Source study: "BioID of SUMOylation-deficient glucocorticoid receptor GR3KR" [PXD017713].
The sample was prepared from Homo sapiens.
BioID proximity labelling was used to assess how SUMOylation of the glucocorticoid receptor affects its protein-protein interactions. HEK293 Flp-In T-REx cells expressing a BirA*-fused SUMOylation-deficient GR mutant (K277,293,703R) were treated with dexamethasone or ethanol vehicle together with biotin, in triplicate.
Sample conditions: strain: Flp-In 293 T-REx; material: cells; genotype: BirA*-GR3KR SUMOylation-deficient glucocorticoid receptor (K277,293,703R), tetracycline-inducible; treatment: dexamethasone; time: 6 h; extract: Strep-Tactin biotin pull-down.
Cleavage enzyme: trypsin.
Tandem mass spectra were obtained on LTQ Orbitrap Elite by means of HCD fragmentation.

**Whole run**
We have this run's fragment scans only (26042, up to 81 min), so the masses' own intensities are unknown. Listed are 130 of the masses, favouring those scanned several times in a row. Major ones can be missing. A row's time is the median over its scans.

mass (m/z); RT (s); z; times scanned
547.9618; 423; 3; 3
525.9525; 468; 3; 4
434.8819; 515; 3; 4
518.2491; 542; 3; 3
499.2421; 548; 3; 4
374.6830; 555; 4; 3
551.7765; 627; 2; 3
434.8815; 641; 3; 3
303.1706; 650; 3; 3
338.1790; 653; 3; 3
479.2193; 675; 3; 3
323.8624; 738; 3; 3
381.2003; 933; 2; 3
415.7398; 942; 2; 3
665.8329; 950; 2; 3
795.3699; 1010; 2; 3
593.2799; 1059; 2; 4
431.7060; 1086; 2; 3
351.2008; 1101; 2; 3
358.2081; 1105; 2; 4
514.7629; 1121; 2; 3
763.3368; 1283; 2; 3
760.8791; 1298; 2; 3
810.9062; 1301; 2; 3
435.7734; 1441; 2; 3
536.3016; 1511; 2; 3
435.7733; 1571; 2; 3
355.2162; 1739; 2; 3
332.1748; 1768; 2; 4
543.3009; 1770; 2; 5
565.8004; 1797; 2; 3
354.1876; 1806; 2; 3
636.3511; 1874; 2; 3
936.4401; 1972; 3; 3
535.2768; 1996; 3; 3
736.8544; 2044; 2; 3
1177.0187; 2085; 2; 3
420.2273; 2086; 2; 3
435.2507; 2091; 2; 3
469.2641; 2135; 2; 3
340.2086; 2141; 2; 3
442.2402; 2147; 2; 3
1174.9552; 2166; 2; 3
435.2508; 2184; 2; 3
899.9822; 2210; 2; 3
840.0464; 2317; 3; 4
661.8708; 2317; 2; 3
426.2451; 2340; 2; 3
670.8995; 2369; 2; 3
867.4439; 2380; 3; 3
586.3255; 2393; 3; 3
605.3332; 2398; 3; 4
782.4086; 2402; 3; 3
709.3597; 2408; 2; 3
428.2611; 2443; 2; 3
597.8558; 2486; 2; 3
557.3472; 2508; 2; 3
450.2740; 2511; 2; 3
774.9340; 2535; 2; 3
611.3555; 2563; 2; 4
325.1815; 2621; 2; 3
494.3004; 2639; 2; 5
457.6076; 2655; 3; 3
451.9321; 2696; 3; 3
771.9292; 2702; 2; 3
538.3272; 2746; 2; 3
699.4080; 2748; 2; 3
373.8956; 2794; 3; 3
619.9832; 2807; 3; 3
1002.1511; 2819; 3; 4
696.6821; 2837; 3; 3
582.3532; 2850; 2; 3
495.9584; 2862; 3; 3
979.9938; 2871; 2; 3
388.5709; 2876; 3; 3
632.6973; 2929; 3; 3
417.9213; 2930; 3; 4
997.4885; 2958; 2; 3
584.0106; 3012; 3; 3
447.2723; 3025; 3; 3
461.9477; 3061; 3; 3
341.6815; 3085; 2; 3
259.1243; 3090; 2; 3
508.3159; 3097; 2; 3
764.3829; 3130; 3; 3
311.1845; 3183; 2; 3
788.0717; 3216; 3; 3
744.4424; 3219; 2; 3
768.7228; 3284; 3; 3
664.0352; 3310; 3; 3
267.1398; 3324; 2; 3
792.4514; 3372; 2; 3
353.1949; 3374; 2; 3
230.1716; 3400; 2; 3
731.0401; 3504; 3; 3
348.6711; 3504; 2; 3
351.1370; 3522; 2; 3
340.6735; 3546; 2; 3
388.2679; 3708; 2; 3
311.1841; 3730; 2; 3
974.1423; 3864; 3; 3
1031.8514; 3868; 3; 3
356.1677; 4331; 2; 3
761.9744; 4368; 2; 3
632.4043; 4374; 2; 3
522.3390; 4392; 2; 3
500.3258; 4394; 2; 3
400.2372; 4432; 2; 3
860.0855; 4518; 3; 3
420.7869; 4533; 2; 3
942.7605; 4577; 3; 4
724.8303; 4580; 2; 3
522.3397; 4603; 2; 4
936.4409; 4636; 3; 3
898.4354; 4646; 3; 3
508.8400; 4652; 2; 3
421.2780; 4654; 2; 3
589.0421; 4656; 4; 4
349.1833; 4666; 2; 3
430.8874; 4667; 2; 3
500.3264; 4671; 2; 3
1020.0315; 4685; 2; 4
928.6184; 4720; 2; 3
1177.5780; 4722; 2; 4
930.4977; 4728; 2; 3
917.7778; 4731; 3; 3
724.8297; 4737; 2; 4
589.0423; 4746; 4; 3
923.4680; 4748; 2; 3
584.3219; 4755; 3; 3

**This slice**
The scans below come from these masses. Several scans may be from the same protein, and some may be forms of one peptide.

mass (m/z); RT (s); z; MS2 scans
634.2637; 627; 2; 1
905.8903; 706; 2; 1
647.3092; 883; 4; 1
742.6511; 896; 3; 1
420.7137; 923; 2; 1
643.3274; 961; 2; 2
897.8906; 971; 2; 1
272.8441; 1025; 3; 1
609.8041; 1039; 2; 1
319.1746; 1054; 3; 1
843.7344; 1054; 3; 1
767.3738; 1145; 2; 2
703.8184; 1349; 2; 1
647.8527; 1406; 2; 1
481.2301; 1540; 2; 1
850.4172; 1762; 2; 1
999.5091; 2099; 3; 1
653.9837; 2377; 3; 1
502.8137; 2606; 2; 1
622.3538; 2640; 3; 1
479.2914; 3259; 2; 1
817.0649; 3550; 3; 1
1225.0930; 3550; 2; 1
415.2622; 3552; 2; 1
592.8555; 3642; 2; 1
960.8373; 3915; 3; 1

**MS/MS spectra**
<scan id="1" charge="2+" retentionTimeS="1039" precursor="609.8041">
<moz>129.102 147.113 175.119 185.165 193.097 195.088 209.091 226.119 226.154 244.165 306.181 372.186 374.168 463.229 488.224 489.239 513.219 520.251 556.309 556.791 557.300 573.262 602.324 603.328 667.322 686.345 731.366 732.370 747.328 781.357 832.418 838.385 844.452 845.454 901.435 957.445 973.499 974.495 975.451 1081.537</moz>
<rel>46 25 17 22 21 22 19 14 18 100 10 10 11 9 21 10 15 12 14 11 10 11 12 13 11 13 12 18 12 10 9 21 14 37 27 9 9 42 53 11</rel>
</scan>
Top hit: HGNFGPHLDPK, probability 99%
Protein: Sex comb on midleg-like protein 2 (SCML2, Q9UQR0)
Annotated peaks: 129.102 y1-H2O, 147.113 y1, 195.088 b2, 226.154 y2-H2O, 244.165 y2, 374.168 b7++, 463.229 PHLD internal, 488.224 b9++, 513.219 b5, 747.328 b7, 1081.537 y10
Likely co-fragmented peptide: NKELEIAQDR [z=2] - 175.119 y1, 372.186 b3, 489.239 y4, 602.324 y5, 731.366 y6, 844.452 y7, 973.499 y8

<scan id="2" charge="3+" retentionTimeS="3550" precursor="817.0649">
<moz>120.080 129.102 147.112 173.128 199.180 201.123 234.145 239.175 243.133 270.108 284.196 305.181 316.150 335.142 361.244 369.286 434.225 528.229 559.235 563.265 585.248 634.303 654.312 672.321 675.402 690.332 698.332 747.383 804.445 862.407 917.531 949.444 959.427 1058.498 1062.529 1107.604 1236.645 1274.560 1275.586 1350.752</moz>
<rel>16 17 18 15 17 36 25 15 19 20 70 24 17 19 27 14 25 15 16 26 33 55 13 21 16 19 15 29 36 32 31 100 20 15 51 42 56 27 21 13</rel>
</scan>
Top hit: LSSSDSIGPDVTDILSDIAEEASK, probability 99%
Protein: Mediator of RNA polymerase II transcription subunit 1 (MED1, Q15648)
Annotated peaks: 129.102 y1-H2O, 147.112 y1, 173.128 a2, 201.123 b2, 234.145 y2, 270.108 GPD internal, 305.181 y3, 316.150 DSI internal, 434.225 y4, 528.229 PDVTD internal, 559.235 b6-H2O, 563.265 y5, 634.303 y6, 672.321 b7-H2O, 690.332 b7, 747.383 y7, 862.407 y8, 949.444 y9, 959.427 b10, 1058.498 b11, 1062.529 y10, 1274.560 b13

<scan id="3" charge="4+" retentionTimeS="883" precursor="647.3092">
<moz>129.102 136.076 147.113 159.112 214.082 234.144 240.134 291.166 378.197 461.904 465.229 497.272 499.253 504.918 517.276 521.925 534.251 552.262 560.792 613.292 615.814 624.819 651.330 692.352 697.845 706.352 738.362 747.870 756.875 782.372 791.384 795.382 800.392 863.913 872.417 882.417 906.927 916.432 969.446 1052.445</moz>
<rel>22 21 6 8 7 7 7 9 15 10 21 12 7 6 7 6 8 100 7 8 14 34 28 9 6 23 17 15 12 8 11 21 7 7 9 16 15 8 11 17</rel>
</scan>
Top hit: GTVMVGKPSSH(+57.02)SQYTSSGSVSSSGSK, probability 15%; or (+57.02)-GTVMVGKPSSHSQYTSSGSVSSSGSK, probability 10%; or something else, probability 75%
Localization is not certain.
Protein: Mediator of RNA polymerase II transcription subunit 1 (MED1, Q15648), if the peptide is right
Annotated peaks (first sequence): 129.102 y1-H2O, 136.076 immonium Y, 147.113 y1, 234.144 y2, 240.134 b3-H2O, 291.166 y3, 378.197 y4, 465.229 y5, 534.251 y6-H2O, 552.262 y6, 651.330 y7, 738.362 y8, 795.382 y9, 882.417 y10, 969.446 y11

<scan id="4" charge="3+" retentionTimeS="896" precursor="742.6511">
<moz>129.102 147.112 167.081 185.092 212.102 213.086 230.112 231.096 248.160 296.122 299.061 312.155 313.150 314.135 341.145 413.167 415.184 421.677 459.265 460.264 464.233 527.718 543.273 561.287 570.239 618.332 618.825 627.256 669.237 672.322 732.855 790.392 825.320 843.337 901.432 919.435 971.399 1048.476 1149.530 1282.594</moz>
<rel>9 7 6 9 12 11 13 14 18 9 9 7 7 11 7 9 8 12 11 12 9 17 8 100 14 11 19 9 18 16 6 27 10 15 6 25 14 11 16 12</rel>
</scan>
Top hit: unassigned

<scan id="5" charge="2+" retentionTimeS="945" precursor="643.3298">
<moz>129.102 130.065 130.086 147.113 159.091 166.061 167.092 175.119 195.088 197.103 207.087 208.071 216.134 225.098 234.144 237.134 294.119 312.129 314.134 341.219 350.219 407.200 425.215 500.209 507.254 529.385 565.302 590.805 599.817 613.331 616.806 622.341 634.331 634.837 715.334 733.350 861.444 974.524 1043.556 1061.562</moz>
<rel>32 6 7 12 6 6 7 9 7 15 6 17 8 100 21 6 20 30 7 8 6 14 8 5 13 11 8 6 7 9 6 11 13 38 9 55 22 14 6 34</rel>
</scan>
Top hit: SHSIKPESWSK, probability 99%
Protein: Mediator of RNA polymerase II transcription subunit 1 (MED1, Q15648)
Annotated peaks: 129.102 y1-H2O, 130.086 y1-NH3, 147.113 y1, 159.091 immonium W, 197.103 a2, 207.087 b2-H2O, 216.134 y2-H2O, 225.098 b2, 234.144 y2, 294.119 b3-H2O, 312.129 b3, 314.134 PES internal, 407.200 b4-H2O, 425.215 b4, 500.209 PESW internal, 507.254 y4, 590.805 y10-H2O++, 599.817 y10++, 715.334 y6-H2O, 733.350 y6, 861.444 y7, 974.524 y8, 1043.556 y9-H2O, 1061.562 y9

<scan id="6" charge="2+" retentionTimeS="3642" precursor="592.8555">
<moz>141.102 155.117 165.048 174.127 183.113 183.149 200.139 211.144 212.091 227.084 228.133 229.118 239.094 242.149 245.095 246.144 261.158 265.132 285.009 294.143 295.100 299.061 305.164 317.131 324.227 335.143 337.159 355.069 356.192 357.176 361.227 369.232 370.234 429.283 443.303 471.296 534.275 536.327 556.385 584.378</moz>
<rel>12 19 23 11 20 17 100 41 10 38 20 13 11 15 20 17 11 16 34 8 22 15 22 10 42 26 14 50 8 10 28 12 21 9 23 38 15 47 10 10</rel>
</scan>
Top hit: NIPLLFLQNI, probability 45%; or something else, probability 55%
Protein: Methylcrotonoyl-CoA carboxylase beta chain, mitochondrial (MCCC2, Q9HCC0), if the peptide is right
Annotated peaks: 200.139 a2, 228.133 b2, 229.118 y2-NH3, 246.144 y2, 356.192 y3-H2O, 357.176 y3-NH3

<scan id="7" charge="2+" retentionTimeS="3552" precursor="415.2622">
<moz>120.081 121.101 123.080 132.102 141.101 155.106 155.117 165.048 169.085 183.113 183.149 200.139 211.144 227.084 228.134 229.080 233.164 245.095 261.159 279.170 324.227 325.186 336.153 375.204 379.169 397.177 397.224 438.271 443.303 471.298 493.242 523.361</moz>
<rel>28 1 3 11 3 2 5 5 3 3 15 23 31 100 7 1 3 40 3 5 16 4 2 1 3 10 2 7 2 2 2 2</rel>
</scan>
Top hit: NIPLLFL, probability 70%; or something else, probability 30%
Protein: Methylcrotonoyl-CoA carboxylase beta chain, mitochondrial (MCCC2, Q9HCC0) (or a close relative), if the peptide is right
Annotated peaks: 120.081 immonium F, 132.102 y1, 200.139 a2, 228.134 b2, 261.159 y2-H2O, 279.170 y2, 324.227 IPL internal, 325.186 b3, 438.271 b4, 471.298 PLLF internal

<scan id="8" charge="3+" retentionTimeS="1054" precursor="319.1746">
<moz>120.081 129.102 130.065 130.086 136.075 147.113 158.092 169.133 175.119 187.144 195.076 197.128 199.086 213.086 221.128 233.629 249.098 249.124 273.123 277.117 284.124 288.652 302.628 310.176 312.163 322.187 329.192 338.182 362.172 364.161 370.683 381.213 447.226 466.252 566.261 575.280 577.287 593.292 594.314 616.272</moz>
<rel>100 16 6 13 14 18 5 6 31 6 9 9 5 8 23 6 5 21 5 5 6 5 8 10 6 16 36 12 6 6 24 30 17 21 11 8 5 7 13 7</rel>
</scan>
Top hit: ITFQHPGR, probability 99%
Protein: Mediator of RNA polymerase II transcription subunit 1 (MED1, Q15648)
Annotated peaks: 120.081 immonium F, 158.092 y1-NH3, 175.119 y1, 187.144 a2, 197.128 b2-H2O, 221.128 TF-CO internal, 233.629 y4++, 249.124 TF internal, 312.163 y3-NH3, 329.192 y3, 466.252 y4, 577.287 y5-NH3, 594.314 y5

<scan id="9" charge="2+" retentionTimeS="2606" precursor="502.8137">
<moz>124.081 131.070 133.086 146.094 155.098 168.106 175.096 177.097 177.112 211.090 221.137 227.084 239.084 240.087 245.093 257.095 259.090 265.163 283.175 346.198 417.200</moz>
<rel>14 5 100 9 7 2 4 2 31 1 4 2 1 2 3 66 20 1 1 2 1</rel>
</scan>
Top hit: no confident match

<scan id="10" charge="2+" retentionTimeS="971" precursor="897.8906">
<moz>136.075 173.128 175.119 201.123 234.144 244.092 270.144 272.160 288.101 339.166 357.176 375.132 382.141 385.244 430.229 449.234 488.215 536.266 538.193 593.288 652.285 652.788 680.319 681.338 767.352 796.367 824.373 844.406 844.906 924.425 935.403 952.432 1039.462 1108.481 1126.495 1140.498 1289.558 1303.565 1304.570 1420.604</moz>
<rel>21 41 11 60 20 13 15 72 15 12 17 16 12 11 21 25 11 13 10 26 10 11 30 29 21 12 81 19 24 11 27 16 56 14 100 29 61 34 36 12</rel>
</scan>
Top hit: LSSSMYSSQGSSGSSQSK, probability 99%
Protein: Mediator of RNA polymerase II transcription subunit 1 (MED1, Q15648)
Annotated peaks: 136.075 immonium Y, 173.128 a2, 201.123 b2, 234.144 y2, 270.144 b3-H2O, 357.176 b4-H2O, 382.141 SMY internal, 449.234 y4, 488.215 b5-H2O, 536.266 y5, 593.288 y6, 680.319 y7, 767.352 y8, 824.373 y9, 935.403 y10-NH3, 952.432 y10, 1039.462 y11, 1108.481 y12-H2O, 1126.495 y12, 1289.558 y13, 1420.604 y14

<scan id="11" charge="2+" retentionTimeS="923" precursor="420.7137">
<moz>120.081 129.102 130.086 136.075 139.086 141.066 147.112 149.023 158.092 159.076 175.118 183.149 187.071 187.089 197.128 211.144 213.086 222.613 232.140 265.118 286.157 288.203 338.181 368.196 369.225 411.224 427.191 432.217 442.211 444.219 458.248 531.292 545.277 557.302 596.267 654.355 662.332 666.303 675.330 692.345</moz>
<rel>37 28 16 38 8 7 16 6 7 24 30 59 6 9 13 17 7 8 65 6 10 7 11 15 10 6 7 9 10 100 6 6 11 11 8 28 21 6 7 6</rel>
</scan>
Top hit: DAPLPDGR, probability 99%
Protein: Mediator of RNA polymerase II transcription subunit 1 (MED1, Q15648)
Annotated peaks: 158.092 y1-NH3, 159.076 a2, 175.118 y1, 183.149 PL-CO internal, 187.071 b2, 211.144 PL internal, 213.086 PD internal, 222.613 y4++, 232.140 y2, 427.191 y4-NH3, 444.219 y4, 557.302 y5, 654.355 y6, 666.303 b7

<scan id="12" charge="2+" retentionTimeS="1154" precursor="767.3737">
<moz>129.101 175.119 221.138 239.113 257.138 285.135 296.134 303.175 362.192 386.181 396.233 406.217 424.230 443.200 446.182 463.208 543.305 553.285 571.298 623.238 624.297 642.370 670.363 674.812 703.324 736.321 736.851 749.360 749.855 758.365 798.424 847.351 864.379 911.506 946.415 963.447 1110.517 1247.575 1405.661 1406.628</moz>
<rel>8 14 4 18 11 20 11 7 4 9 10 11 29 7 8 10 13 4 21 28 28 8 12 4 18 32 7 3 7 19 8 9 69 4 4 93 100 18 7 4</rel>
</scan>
Top hit: KGTHFVQLC(+57.02)C(+57.02)QR, probability 99%
Protein: Methylcrotonoyl-CoA carboxylase beta chain, mitochondrial (MCCC2, Q9HCC0)
Annotated peaks: 175.119 y1, 239.113 TH internal, 257.138 HF-CO internal, 285.135 HF internal, 296.134 GTH internal, 303.175 y2, 386.181 THF internal, 396.233 a4, 406.217 b4-H2O, 424.230 b4, 443.200 GTHF internal, 446.182 y3-NH3, 463.208 y3, 543.305 a5, 553.285 b5-H2O, 571.298 b5, 623.238 y4, 624.297 y9++, 642.370 a6, 670.363 b6, 674.812 y10++, 703.324 y11++, 736.321 y5, 758.365 prec-H2O++, 798.424 b7, 847.351 y6-NH3, 864.379 y6, 911.506 b8, 946.415 y7-NH3, 963.447 y7, 1110.517 y8, 1247.575 y9

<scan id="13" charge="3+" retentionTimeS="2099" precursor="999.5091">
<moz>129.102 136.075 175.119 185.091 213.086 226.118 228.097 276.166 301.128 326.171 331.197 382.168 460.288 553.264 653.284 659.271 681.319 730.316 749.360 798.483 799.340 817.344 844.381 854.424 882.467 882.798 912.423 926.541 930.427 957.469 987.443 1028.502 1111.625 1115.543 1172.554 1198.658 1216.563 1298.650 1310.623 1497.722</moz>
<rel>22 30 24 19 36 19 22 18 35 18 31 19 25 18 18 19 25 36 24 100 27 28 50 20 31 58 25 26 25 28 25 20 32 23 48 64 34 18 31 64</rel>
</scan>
Top hit: STGIPNGPTADSSLPTNSVSGQQPQLALTR at M+2, probability 45%; or STGIPN(+0.98)GPTADSSLPTNSVSGQQPQLALTR at M+1, probability 15%; or something else, probability 40%
The 1 Da shift has two readings: isotope or deamidation.
Protein: Lysine-specific demethylase 6A (KDM6A, O15550), if the peptide is right
Annotated peaks (first sequence): 175.119 y1, 228.097 b3-H2O, 276.166 y2, 460.288 y4, 553.264 b6-NH3, 798.483 y7, 926.541 y8, 1111.625 y10, 1198.658 y11

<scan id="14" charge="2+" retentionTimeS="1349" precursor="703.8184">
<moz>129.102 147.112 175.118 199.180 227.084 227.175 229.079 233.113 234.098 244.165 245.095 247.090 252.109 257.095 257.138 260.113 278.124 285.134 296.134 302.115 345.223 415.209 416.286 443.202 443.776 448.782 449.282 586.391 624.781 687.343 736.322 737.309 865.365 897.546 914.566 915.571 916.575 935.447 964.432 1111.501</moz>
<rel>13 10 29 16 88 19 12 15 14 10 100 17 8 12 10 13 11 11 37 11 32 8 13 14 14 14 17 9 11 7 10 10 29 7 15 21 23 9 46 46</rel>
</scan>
Top hit: GTHFVQ(+0.98)LC(+57.02)C(+57.02)QR, probability 70%; or GTHFVQLC(+57.02)C(+57.02)Q(+0.98)R, probability 30%
Localization is not certain.
Protein: Methylcrotonoyl-CoA carboxylase beta chain, mitochondrial (MCCC2, Q9HCC0)
Annotated peaks (first sequence): 175.118 y1, 278.124 b3-H2O, 296.134 b3, 415.209 a4, 443.202 b4, 624.781 y9++, 736.322 y5, 865.365 y6, 964.432 y7, 1111.501 y8

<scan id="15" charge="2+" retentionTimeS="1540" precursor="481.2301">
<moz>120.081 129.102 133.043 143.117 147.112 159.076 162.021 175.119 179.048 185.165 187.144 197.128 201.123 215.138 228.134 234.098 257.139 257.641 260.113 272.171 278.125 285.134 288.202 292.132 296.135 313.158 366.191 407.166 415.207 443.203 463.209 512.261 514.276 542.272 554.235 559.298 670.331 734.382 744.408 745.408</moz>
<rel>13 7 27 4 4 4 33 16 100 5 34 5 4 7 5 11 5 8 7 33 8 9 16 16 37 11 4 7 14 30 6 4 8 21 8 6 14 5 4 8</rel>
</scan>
Top hit: GTHFVQLC(+57.02), probability 99%
Protein: Methylcrotonoyl-CoA carboxylase beta chain, mitochondrial (MCCC2, Q9HCC0)
Annotated peaks: 120.081 immonium F, 133.043 immonium C(cam), 159.076 b2, 179.048 y1, 228.134 VQ internal, 257.139 HF-CO internal, 278.125 b3-H2O, 285.134 HF internal, 292.132 y2, 296.135 b3, 415.207 a4, 443.203 b4, 512.261 HFVQ internal, 514.276 a5, 542.272 b5, 670.331 b6

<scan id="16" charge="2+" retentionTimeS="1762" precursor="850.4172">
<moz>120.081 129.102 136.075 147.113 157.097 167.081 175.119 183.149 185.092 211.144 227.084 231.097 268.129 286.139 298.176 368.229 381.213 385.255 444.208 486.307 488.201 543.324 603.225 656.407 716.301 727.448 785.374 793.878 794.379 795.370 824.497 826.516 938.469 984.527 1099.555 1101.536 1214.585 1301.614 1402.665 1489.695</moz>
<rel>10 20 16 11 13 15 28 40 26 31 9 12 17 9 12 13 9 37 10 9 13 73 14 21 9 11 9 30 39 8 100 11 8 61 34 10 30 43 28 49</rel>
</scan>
Top hit: LPSTSDDC(+57.02)PAIGTPLR, probability 99%
Protein: Mediator of RNA polymerase II transcription subunit 1 (MED1, Q15648)
Annotated peaks: 157.097 PS-CO internal, 167.081 PS-H2O internal, 175.119 y1, 183.149 a2, 185.092 PS internal, 211.144 b2, 268.129 PST-H2O internal, 286.139 PST internal, 298.176 b3, 368.229 y3-NH3, 381.213 b4-H2O, 385.255 y3, 486.307 y4, 488.201 PSTSD internal, 543.324 y5, 603.225 PSTSDD internal, 656.407 y6, 727.448 y7, 793.878 y15++, 794.379 y15++ 13C, 824.497 y8, 984.527 y9, 1099.555 y10, 1214.585 y11, 1301.614 y12, 1402.665 y13, 1489.695 y14

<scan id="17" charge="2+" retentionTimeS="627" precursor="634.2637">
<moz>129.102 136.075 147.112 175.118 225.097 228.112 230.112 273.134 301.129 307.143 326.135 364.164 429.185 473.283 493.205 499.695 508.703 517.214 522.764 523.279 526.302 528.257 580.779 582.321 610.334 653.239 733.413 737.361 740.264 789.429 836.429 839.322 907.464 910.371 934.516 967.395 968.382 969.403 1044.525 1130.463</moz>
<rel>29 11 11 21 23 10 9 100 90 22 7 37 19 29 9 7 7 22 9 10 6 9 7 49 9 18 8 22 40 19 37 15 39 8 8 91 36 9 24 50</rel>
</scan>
Top hit: HYGAVSC(+57.02)EGC(+57.02)K, probability 99%
Protein: Nuclear receptor subfamily 2 group C member 2 (NR2C2, P49116)
Annotated peaks: 129.102 y1-H2O, 136.075 immonium Y, 147.112 y1, 273.134 a2, 301.129 b2, 307.143 y2, 364.164 y3, 429.185 b4, 493.205 y4, 528.257 b5, 653.239 y5, 740.264 y6, 910.371 y8, 967.395 y9, 1130.463 y10
Likely co-fragmented peptide: HSHAVSTAAMTR [z=2] - 175.118 y1, 225.097 b2, 737.361 y7, 836.429 y8, 907.464 y9, 1044.525 y10

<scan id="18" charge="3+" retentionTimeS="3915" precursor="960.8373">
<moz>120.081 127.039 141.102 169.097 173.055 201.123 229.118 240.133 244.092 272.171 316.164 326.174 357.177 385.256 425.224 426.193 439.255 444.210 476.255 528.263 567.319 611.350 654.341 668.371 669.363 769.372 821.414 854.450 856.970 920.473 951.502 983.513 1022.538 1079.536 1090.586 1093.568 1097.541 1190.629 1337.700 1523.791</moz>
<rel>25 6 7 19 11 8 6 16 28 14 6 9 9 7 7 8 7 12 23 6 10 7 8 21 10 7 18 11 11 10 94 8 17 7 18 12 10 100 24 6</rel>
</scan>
Top hit: DGALSPVELQSLFSVFPAAPWGPELPR, probability 99%
Protein: Mitochondrial Rho GTPase 2 (RHOT2, Q8IXI1)
Annotated peaks: 120.081 immonium F, 141.102 PA-CO internal, 169.097 PA internal, 173.055 b2, 201.123 LS internal, 229.118 VE internal, 240.133 PAA internal, 244.092 b3, 272.171 y2, 316.164 FPA internal, 326.174 y6-NH3++, 357.177 b4, 385.256 y3, 426.193 b5-H2O, 439.255 PVEL internal, 444.210 b5, 476.255 y8++, 611.350 y5, 654.341 PVELQS internal, 668.371 y6, 769.372 b8, 854.450 y7, 951.502 y8, 1022.538 y9, 1079.536 b11-H2O, 1093.568 y10, 1097.541 b11, 1190.629 y11, 1337.700 y12, 1523.791 y14

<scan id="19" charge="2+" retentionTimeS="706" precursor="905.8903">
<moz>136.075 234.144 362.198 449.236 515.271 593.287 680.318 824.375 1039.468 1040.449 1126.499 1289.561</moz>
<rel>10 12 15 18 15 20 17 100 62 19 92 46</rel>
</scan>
Compared with scan 10, the neutral mass is about 16.00 Da heavier. Shared peaks include scan 10's y2, y4, y6, y7, y9, y11, y12 and y13.
Top hit: LSSSM(+15.99)YSSQGSSGSSQSK, probability 99%
Protein: Mediator of RNA polymerase II transcription subunit 1 (MED1, Q15648)
Annotated peaks: 136.075 immonium Y, 234.144 y2, 362.198 y3, 449.236 y4, 593.287 y6, 680.318 y7, 824.375 y9, 1039.468 y11, 1126.499 y12, 1289.561 y13

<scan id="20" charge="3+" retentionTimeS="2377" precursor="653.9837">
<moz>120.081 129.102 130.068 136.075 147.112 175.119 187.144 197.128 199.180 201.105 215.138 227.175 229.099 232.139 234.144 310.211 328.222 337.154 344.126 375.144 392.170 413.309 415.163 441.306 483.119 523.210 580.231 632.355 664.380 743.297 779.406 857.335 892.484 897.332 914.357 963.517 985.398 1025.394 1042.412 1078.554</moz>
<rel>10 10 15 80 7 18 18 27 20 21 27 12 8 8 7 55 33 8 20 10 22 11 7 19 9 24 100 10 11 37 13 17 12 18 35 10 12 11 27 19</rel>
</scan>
Top hit: ITLIIGGSYGAGNYGMC(+57.02)GR, probability 99%
Protein: Methylcrotonoyl-CoA carboxylase beta chain, mitochondrial (MCCC2, Q9HCC0)
Annotated peaks: 136.075 immonium Y, 175.119 y1, 187.144 a2, 197.128 b2-H2O, 199.180 LI-CO internal, 215.138 b2, 227.175 LI internal, 232.139 y2, 310.211 b3-H2O, 328.222 b3, 375.144 y3-NH3, 392.170 y3, 413.309 a4, 441.306 b4, 523.210 y4, 580.231 y5, 743.297 y6, 857.335 y7, 897.332 y8-NH3, 914.357 y8, 985.398 y9, 1025.394 y10-NH3, 1042.412 y10

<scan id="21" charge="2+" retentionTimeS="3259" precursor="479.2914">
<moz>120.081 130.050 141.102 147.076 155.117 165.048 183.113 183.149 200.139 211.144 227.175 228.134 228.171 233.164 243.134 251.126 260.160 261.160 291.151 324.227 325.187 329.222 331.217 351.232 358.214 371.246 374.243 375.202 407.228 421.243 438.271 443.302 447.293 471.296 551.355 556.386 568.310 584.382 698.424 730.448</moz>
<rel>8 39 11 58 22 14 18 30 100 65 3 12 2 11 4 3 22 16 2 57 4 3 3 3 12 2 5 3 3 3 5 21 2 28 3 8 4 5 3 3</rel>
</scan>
Top hit: NIPLLFLQ, probability 99%
Protein: Methylcrotonoyl-CoA carboxylase beta chain, mitochondrial (MCCC2, Q9HCC0)
Annotated peaks: 120.081 immonium F, 130.050 y1-NH3, 147.076 y1, 183.149 IP-CO internal, 200.139 a2, 211.144 IP internal, 227.175 LL internal, 228.134 b2, 233.164 LF-CO internal, 243.134 y2-NH3, 260.160 y2, 261.160 LF internal, 324.227 IPL internal, 325.187 b3, 374.243 LLF internal, 407.228 y3, 421.243 b4-NH3, 438.271 b4, 471.296 PLLF internal, 551.355 b5, 584.382 PLLFL internal, 698.424 b6, 730.448 y6

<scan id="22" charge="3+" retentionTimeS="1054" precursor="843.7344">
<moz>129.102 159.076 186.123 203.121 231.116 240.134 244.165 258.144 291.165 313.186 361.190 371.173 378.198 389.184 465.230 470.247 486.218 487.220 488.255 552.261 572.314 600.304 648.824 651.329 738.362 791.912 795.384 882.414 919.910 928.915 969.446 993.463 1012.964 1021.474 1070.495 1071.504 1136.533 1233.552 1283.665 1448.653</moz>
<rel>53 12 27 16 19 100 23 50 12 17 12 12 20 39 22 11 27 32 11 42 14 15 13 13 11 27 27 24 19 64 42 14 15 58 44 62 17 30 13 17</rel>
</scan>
Top hit: GTVMVGKPSSHSQYTSSGSVSSSGSK, probability 99%
Protein: Mediator of RNA polymerase II transcription subunit 1 (MED1, Q15648)
Annotated peaks: 129.102 y1-H2O, 159.076 b2, 186.123 GK internal, 203.121 VM-CO internal, 231.116 VM internal, 240.134 b3-H2O, 258.144 b3, 291.165 y3, 313.186 KPS internal, 361.190 a4, 371.173 b4-H2O, 378.198 y4, 389.184 b4, 465.230 y5, 470.247 b5-H2O, 488.255 b5, 552.261 y6, 648.824 b13++, 651.329 y7, 738.362 y8, 795.384 y9, 882.414 y10, 919.910 y19-H2O++, 928.915 y19++, 969.446 y11, 1012.964 y21-NH3++, 1021.474 y21++, 1070.495 y12, 1136.533 y23++, 1233.552 y13, 1448.653 y15

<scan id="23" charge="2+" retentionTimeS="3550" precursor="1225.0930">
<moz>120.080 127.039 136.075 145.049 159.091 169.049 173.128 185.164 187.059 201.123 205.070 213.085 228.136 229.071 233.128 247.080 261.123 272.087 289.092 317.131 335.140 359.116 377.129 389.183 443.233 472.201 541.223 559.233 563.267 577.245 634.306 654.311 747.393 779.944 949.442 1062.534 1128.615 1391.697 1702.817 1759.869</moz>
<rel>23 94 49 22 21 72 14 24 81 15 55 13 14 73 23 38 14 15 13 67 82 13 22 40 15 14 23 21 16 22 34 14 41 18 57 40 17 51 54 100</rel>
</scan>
Same neutral mass as scan 2, at another charge and at about the same time. The peaks in common include scan 2's b2, y5, y6, y7, y9 and y10.
Top hit: LSSSDSIGPDVTDILSDIAEEASK, probability 90%
Protein: Mediator of RNA polymerase II transcription subunit 1 (MED1, Q15648)
Annotated peaks: 173.128 a2, 201.123 b2, 377.129 SSSD internal, 472.201 b5-H2O, 559.233 b6-H2O, 563.267 y5, 577.245 b6, 634.306 y6, 747.393 y7, 949.442 y9, 1062.534 y10, 1391.697 y13, 1702.817 b17, 1759.869 y17

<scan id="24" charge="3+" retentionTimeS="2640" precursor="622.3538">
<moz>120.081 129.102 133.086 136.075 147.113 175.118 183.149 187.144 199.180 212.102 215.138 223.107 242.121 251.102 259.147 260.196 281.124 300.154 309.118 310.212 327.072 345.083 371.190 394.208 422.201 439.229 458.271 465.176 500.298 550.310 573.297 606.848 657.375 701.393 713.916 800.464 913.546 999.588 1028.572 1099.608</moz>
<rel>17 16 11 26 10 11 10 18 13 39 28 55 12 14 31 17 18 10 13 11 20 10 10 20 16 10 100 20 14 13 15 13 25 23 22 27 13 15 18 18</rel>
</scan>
Top hit: GGPNIITLADIVKDPVSR, probability 99%
Protein: Casein kinase II subunit alpha (CSNK2A1, P68400) (or a close relative)
Annotated peaks: 175.118 y1, 187.144 IT-CO internal, 212.102 b3, 215.138 IT internal, 300.154 LAD internal, 309.118 b4-NH3, 422.201 b5-NH3, 439.229 b5, 458.271 y4, 550.310 y10++, 573.297 y5, 606.848 y11++, 657.375 y12++, 701.393 y6, 713.916 y13++, 800.464 y7, 913.546 y8, 1028.572 y9, 1099.608 y10

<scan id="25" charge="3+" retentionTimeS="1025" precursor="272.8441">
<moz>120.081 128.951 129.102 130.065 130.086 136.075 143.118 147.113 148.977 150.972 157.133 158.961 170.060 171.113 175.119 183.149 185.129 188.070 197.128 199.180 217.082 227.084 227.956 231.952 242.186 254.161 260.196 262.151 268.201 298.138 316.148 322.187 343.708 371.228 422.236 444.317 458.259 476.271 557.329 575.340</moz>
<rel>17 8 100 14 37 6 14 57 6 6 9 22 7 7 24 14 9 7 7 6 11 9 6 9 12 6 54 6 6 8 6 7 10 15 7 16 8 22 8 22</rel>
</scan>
Top hit: LKVSELK, probability 95%
Protein: Heterogeneous nuclear ribonucleoprotein U (HNRNPU, Q00839) (or a close relative)
Annotated peaks: 129.102 y1-H2O, 130.086 y1-NH3, 147.113 y1, 242.186 b2, 260.196 y2, 298.138 VSE-H2O internal, 316.148 VSE internal, 343.708 y6-NH3++, 371.228 y3-H2O, 458.259 y4-H2O, 476.271 y4, 557.329 b5, 575.340 y5

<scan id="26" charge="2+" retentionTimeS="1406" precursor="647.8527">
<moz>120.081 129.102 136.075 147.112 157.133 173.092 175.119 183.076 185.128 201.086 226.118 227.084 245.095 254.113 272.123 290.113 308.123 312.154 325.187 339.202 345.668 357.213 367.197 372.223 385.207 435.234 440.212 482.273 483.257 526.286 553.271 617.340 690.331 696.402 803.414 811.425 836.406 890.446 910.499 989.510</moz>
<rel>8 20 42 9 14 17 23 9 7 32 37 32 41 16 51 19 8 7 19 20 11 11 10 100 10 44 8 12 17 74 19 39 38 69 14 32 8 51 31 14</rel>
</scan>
Top hit: EAAIVDPVQPQK, probability 99%
Protein: Hydroxyacylglutathione hydrolase, mitochondrial (HAGH, Q16775)
Annotated peaks: 129.102 y1-H2O, 147.112 y1, 173.092 a2, 183.076 b2-H2O, 201.086 b2, 254.113 b3-H2O, 272.123 b3, 312.154 VDP internal, 325.187 PVQ internal, 357.213 a4, 367.197 b4-H2O, 372.223 y3, 385.207 b4, 440.212 DPVQ internal, 482.273 y4-H2O, 483.257 y4-NH3, 696.402 y6, 811.425 y7, 910.499 y8

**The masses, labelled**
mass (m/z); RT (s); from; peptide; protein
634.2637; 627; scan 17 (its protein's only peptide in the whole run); HYGAVSC(+57.02)EGC(+57.02)K; NR2C2 (rests on one peptide)
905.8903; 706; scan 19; LSSSM(+15.99)YSSQGSSGSSQSK; MED1
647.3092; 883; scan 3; GTVMVGKPSSH(+57.02)SQYTSSGSVSSSGSK (only a guess); MED1, if the peptide is right
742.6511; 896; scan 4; unknown; -
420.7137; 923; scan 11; DAPLPDGR; MED1
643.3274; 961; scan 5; SHSIKPESWSK; MED1
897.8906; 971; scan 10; LSSSMYSSQGSSGSSQSK; MED1
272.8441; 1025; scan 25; LKVSELK; HNRNPU (or a close relative)
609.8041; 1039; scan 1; HGNFGPHLDPK; SCML2
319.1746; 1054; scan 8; ITFQHPGR; MED1
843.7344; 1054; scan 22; GTVMVGKPSSHSQYTSSGSVSSSGSK; MED1
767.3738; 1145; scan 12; KGTHFVQLC(+57.02)C(+57.02)QR; MCCC2
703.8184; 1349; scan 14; GTHFVQ(+0.98)LC(+57.02)C(+57.02)QR (site uncertain); MCCC2
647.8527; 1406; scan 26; EAAIVDPVQPQK; HAGH
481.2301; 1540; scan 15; GTHFVQLC(+57.02); MCCC2
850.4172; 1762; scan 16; LPSTSDDC(+57.02)PAIGTPLR; MED1
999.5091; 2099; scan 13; STGIPNGPTADSSLPTNSVSGQQPQLALTR at M+2 (only a guess); KDM6A, if the peptide is right
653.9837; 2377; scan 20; ITLIIGGSYGAGNYGMC(+57.02)GR; MCCC2
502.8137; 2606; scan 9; unknown; -
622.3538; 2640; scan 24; GGPNIITLADIVKDPVSR; CSNK2A1 (or a close relative)
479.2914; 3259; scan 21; NIPLLFLQ; MCCC2
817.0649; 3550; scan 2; LSSSDSIGPDVTDILSDIAEEASK; MED1
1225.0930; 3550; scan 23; LSSSDSIGPDVTDILSDIAEEASK; MED1
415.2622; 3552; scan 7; NIPLLFL (uncertain); MCCC2 (or a close relative), if the peptide is right
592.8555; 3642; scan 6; NIPLLFLQNI (only a guess); MCCC2, if the peptide is right
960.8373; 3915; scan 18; DGALSPVELQSLFSVFPAAPWGPELPR; RHOT2

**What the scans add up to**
- Scans 2, 5, 8, 10, 11, 16, 19, 22 and 23: 7 peptides of Mediator of RNA polymerase II transcription subunit 1 (MED1, Q15648). These scans cover residues 379-386, 396-403, 769-808, 1070-1095, 1127-1144 and 1525-1535 of its 1581 residues. Scan 3 may belong here too.
- Scans 12, 14, 15, 20 and 21: 5 peptides of Methylcrotonoyl-CoA carboxylase beta chain, mitochondrial (MCCC2, Q9HCC0). These scans cover residues 383-402 and 437-455 of its 563 residues. Scans 6 and 7 may belong here too.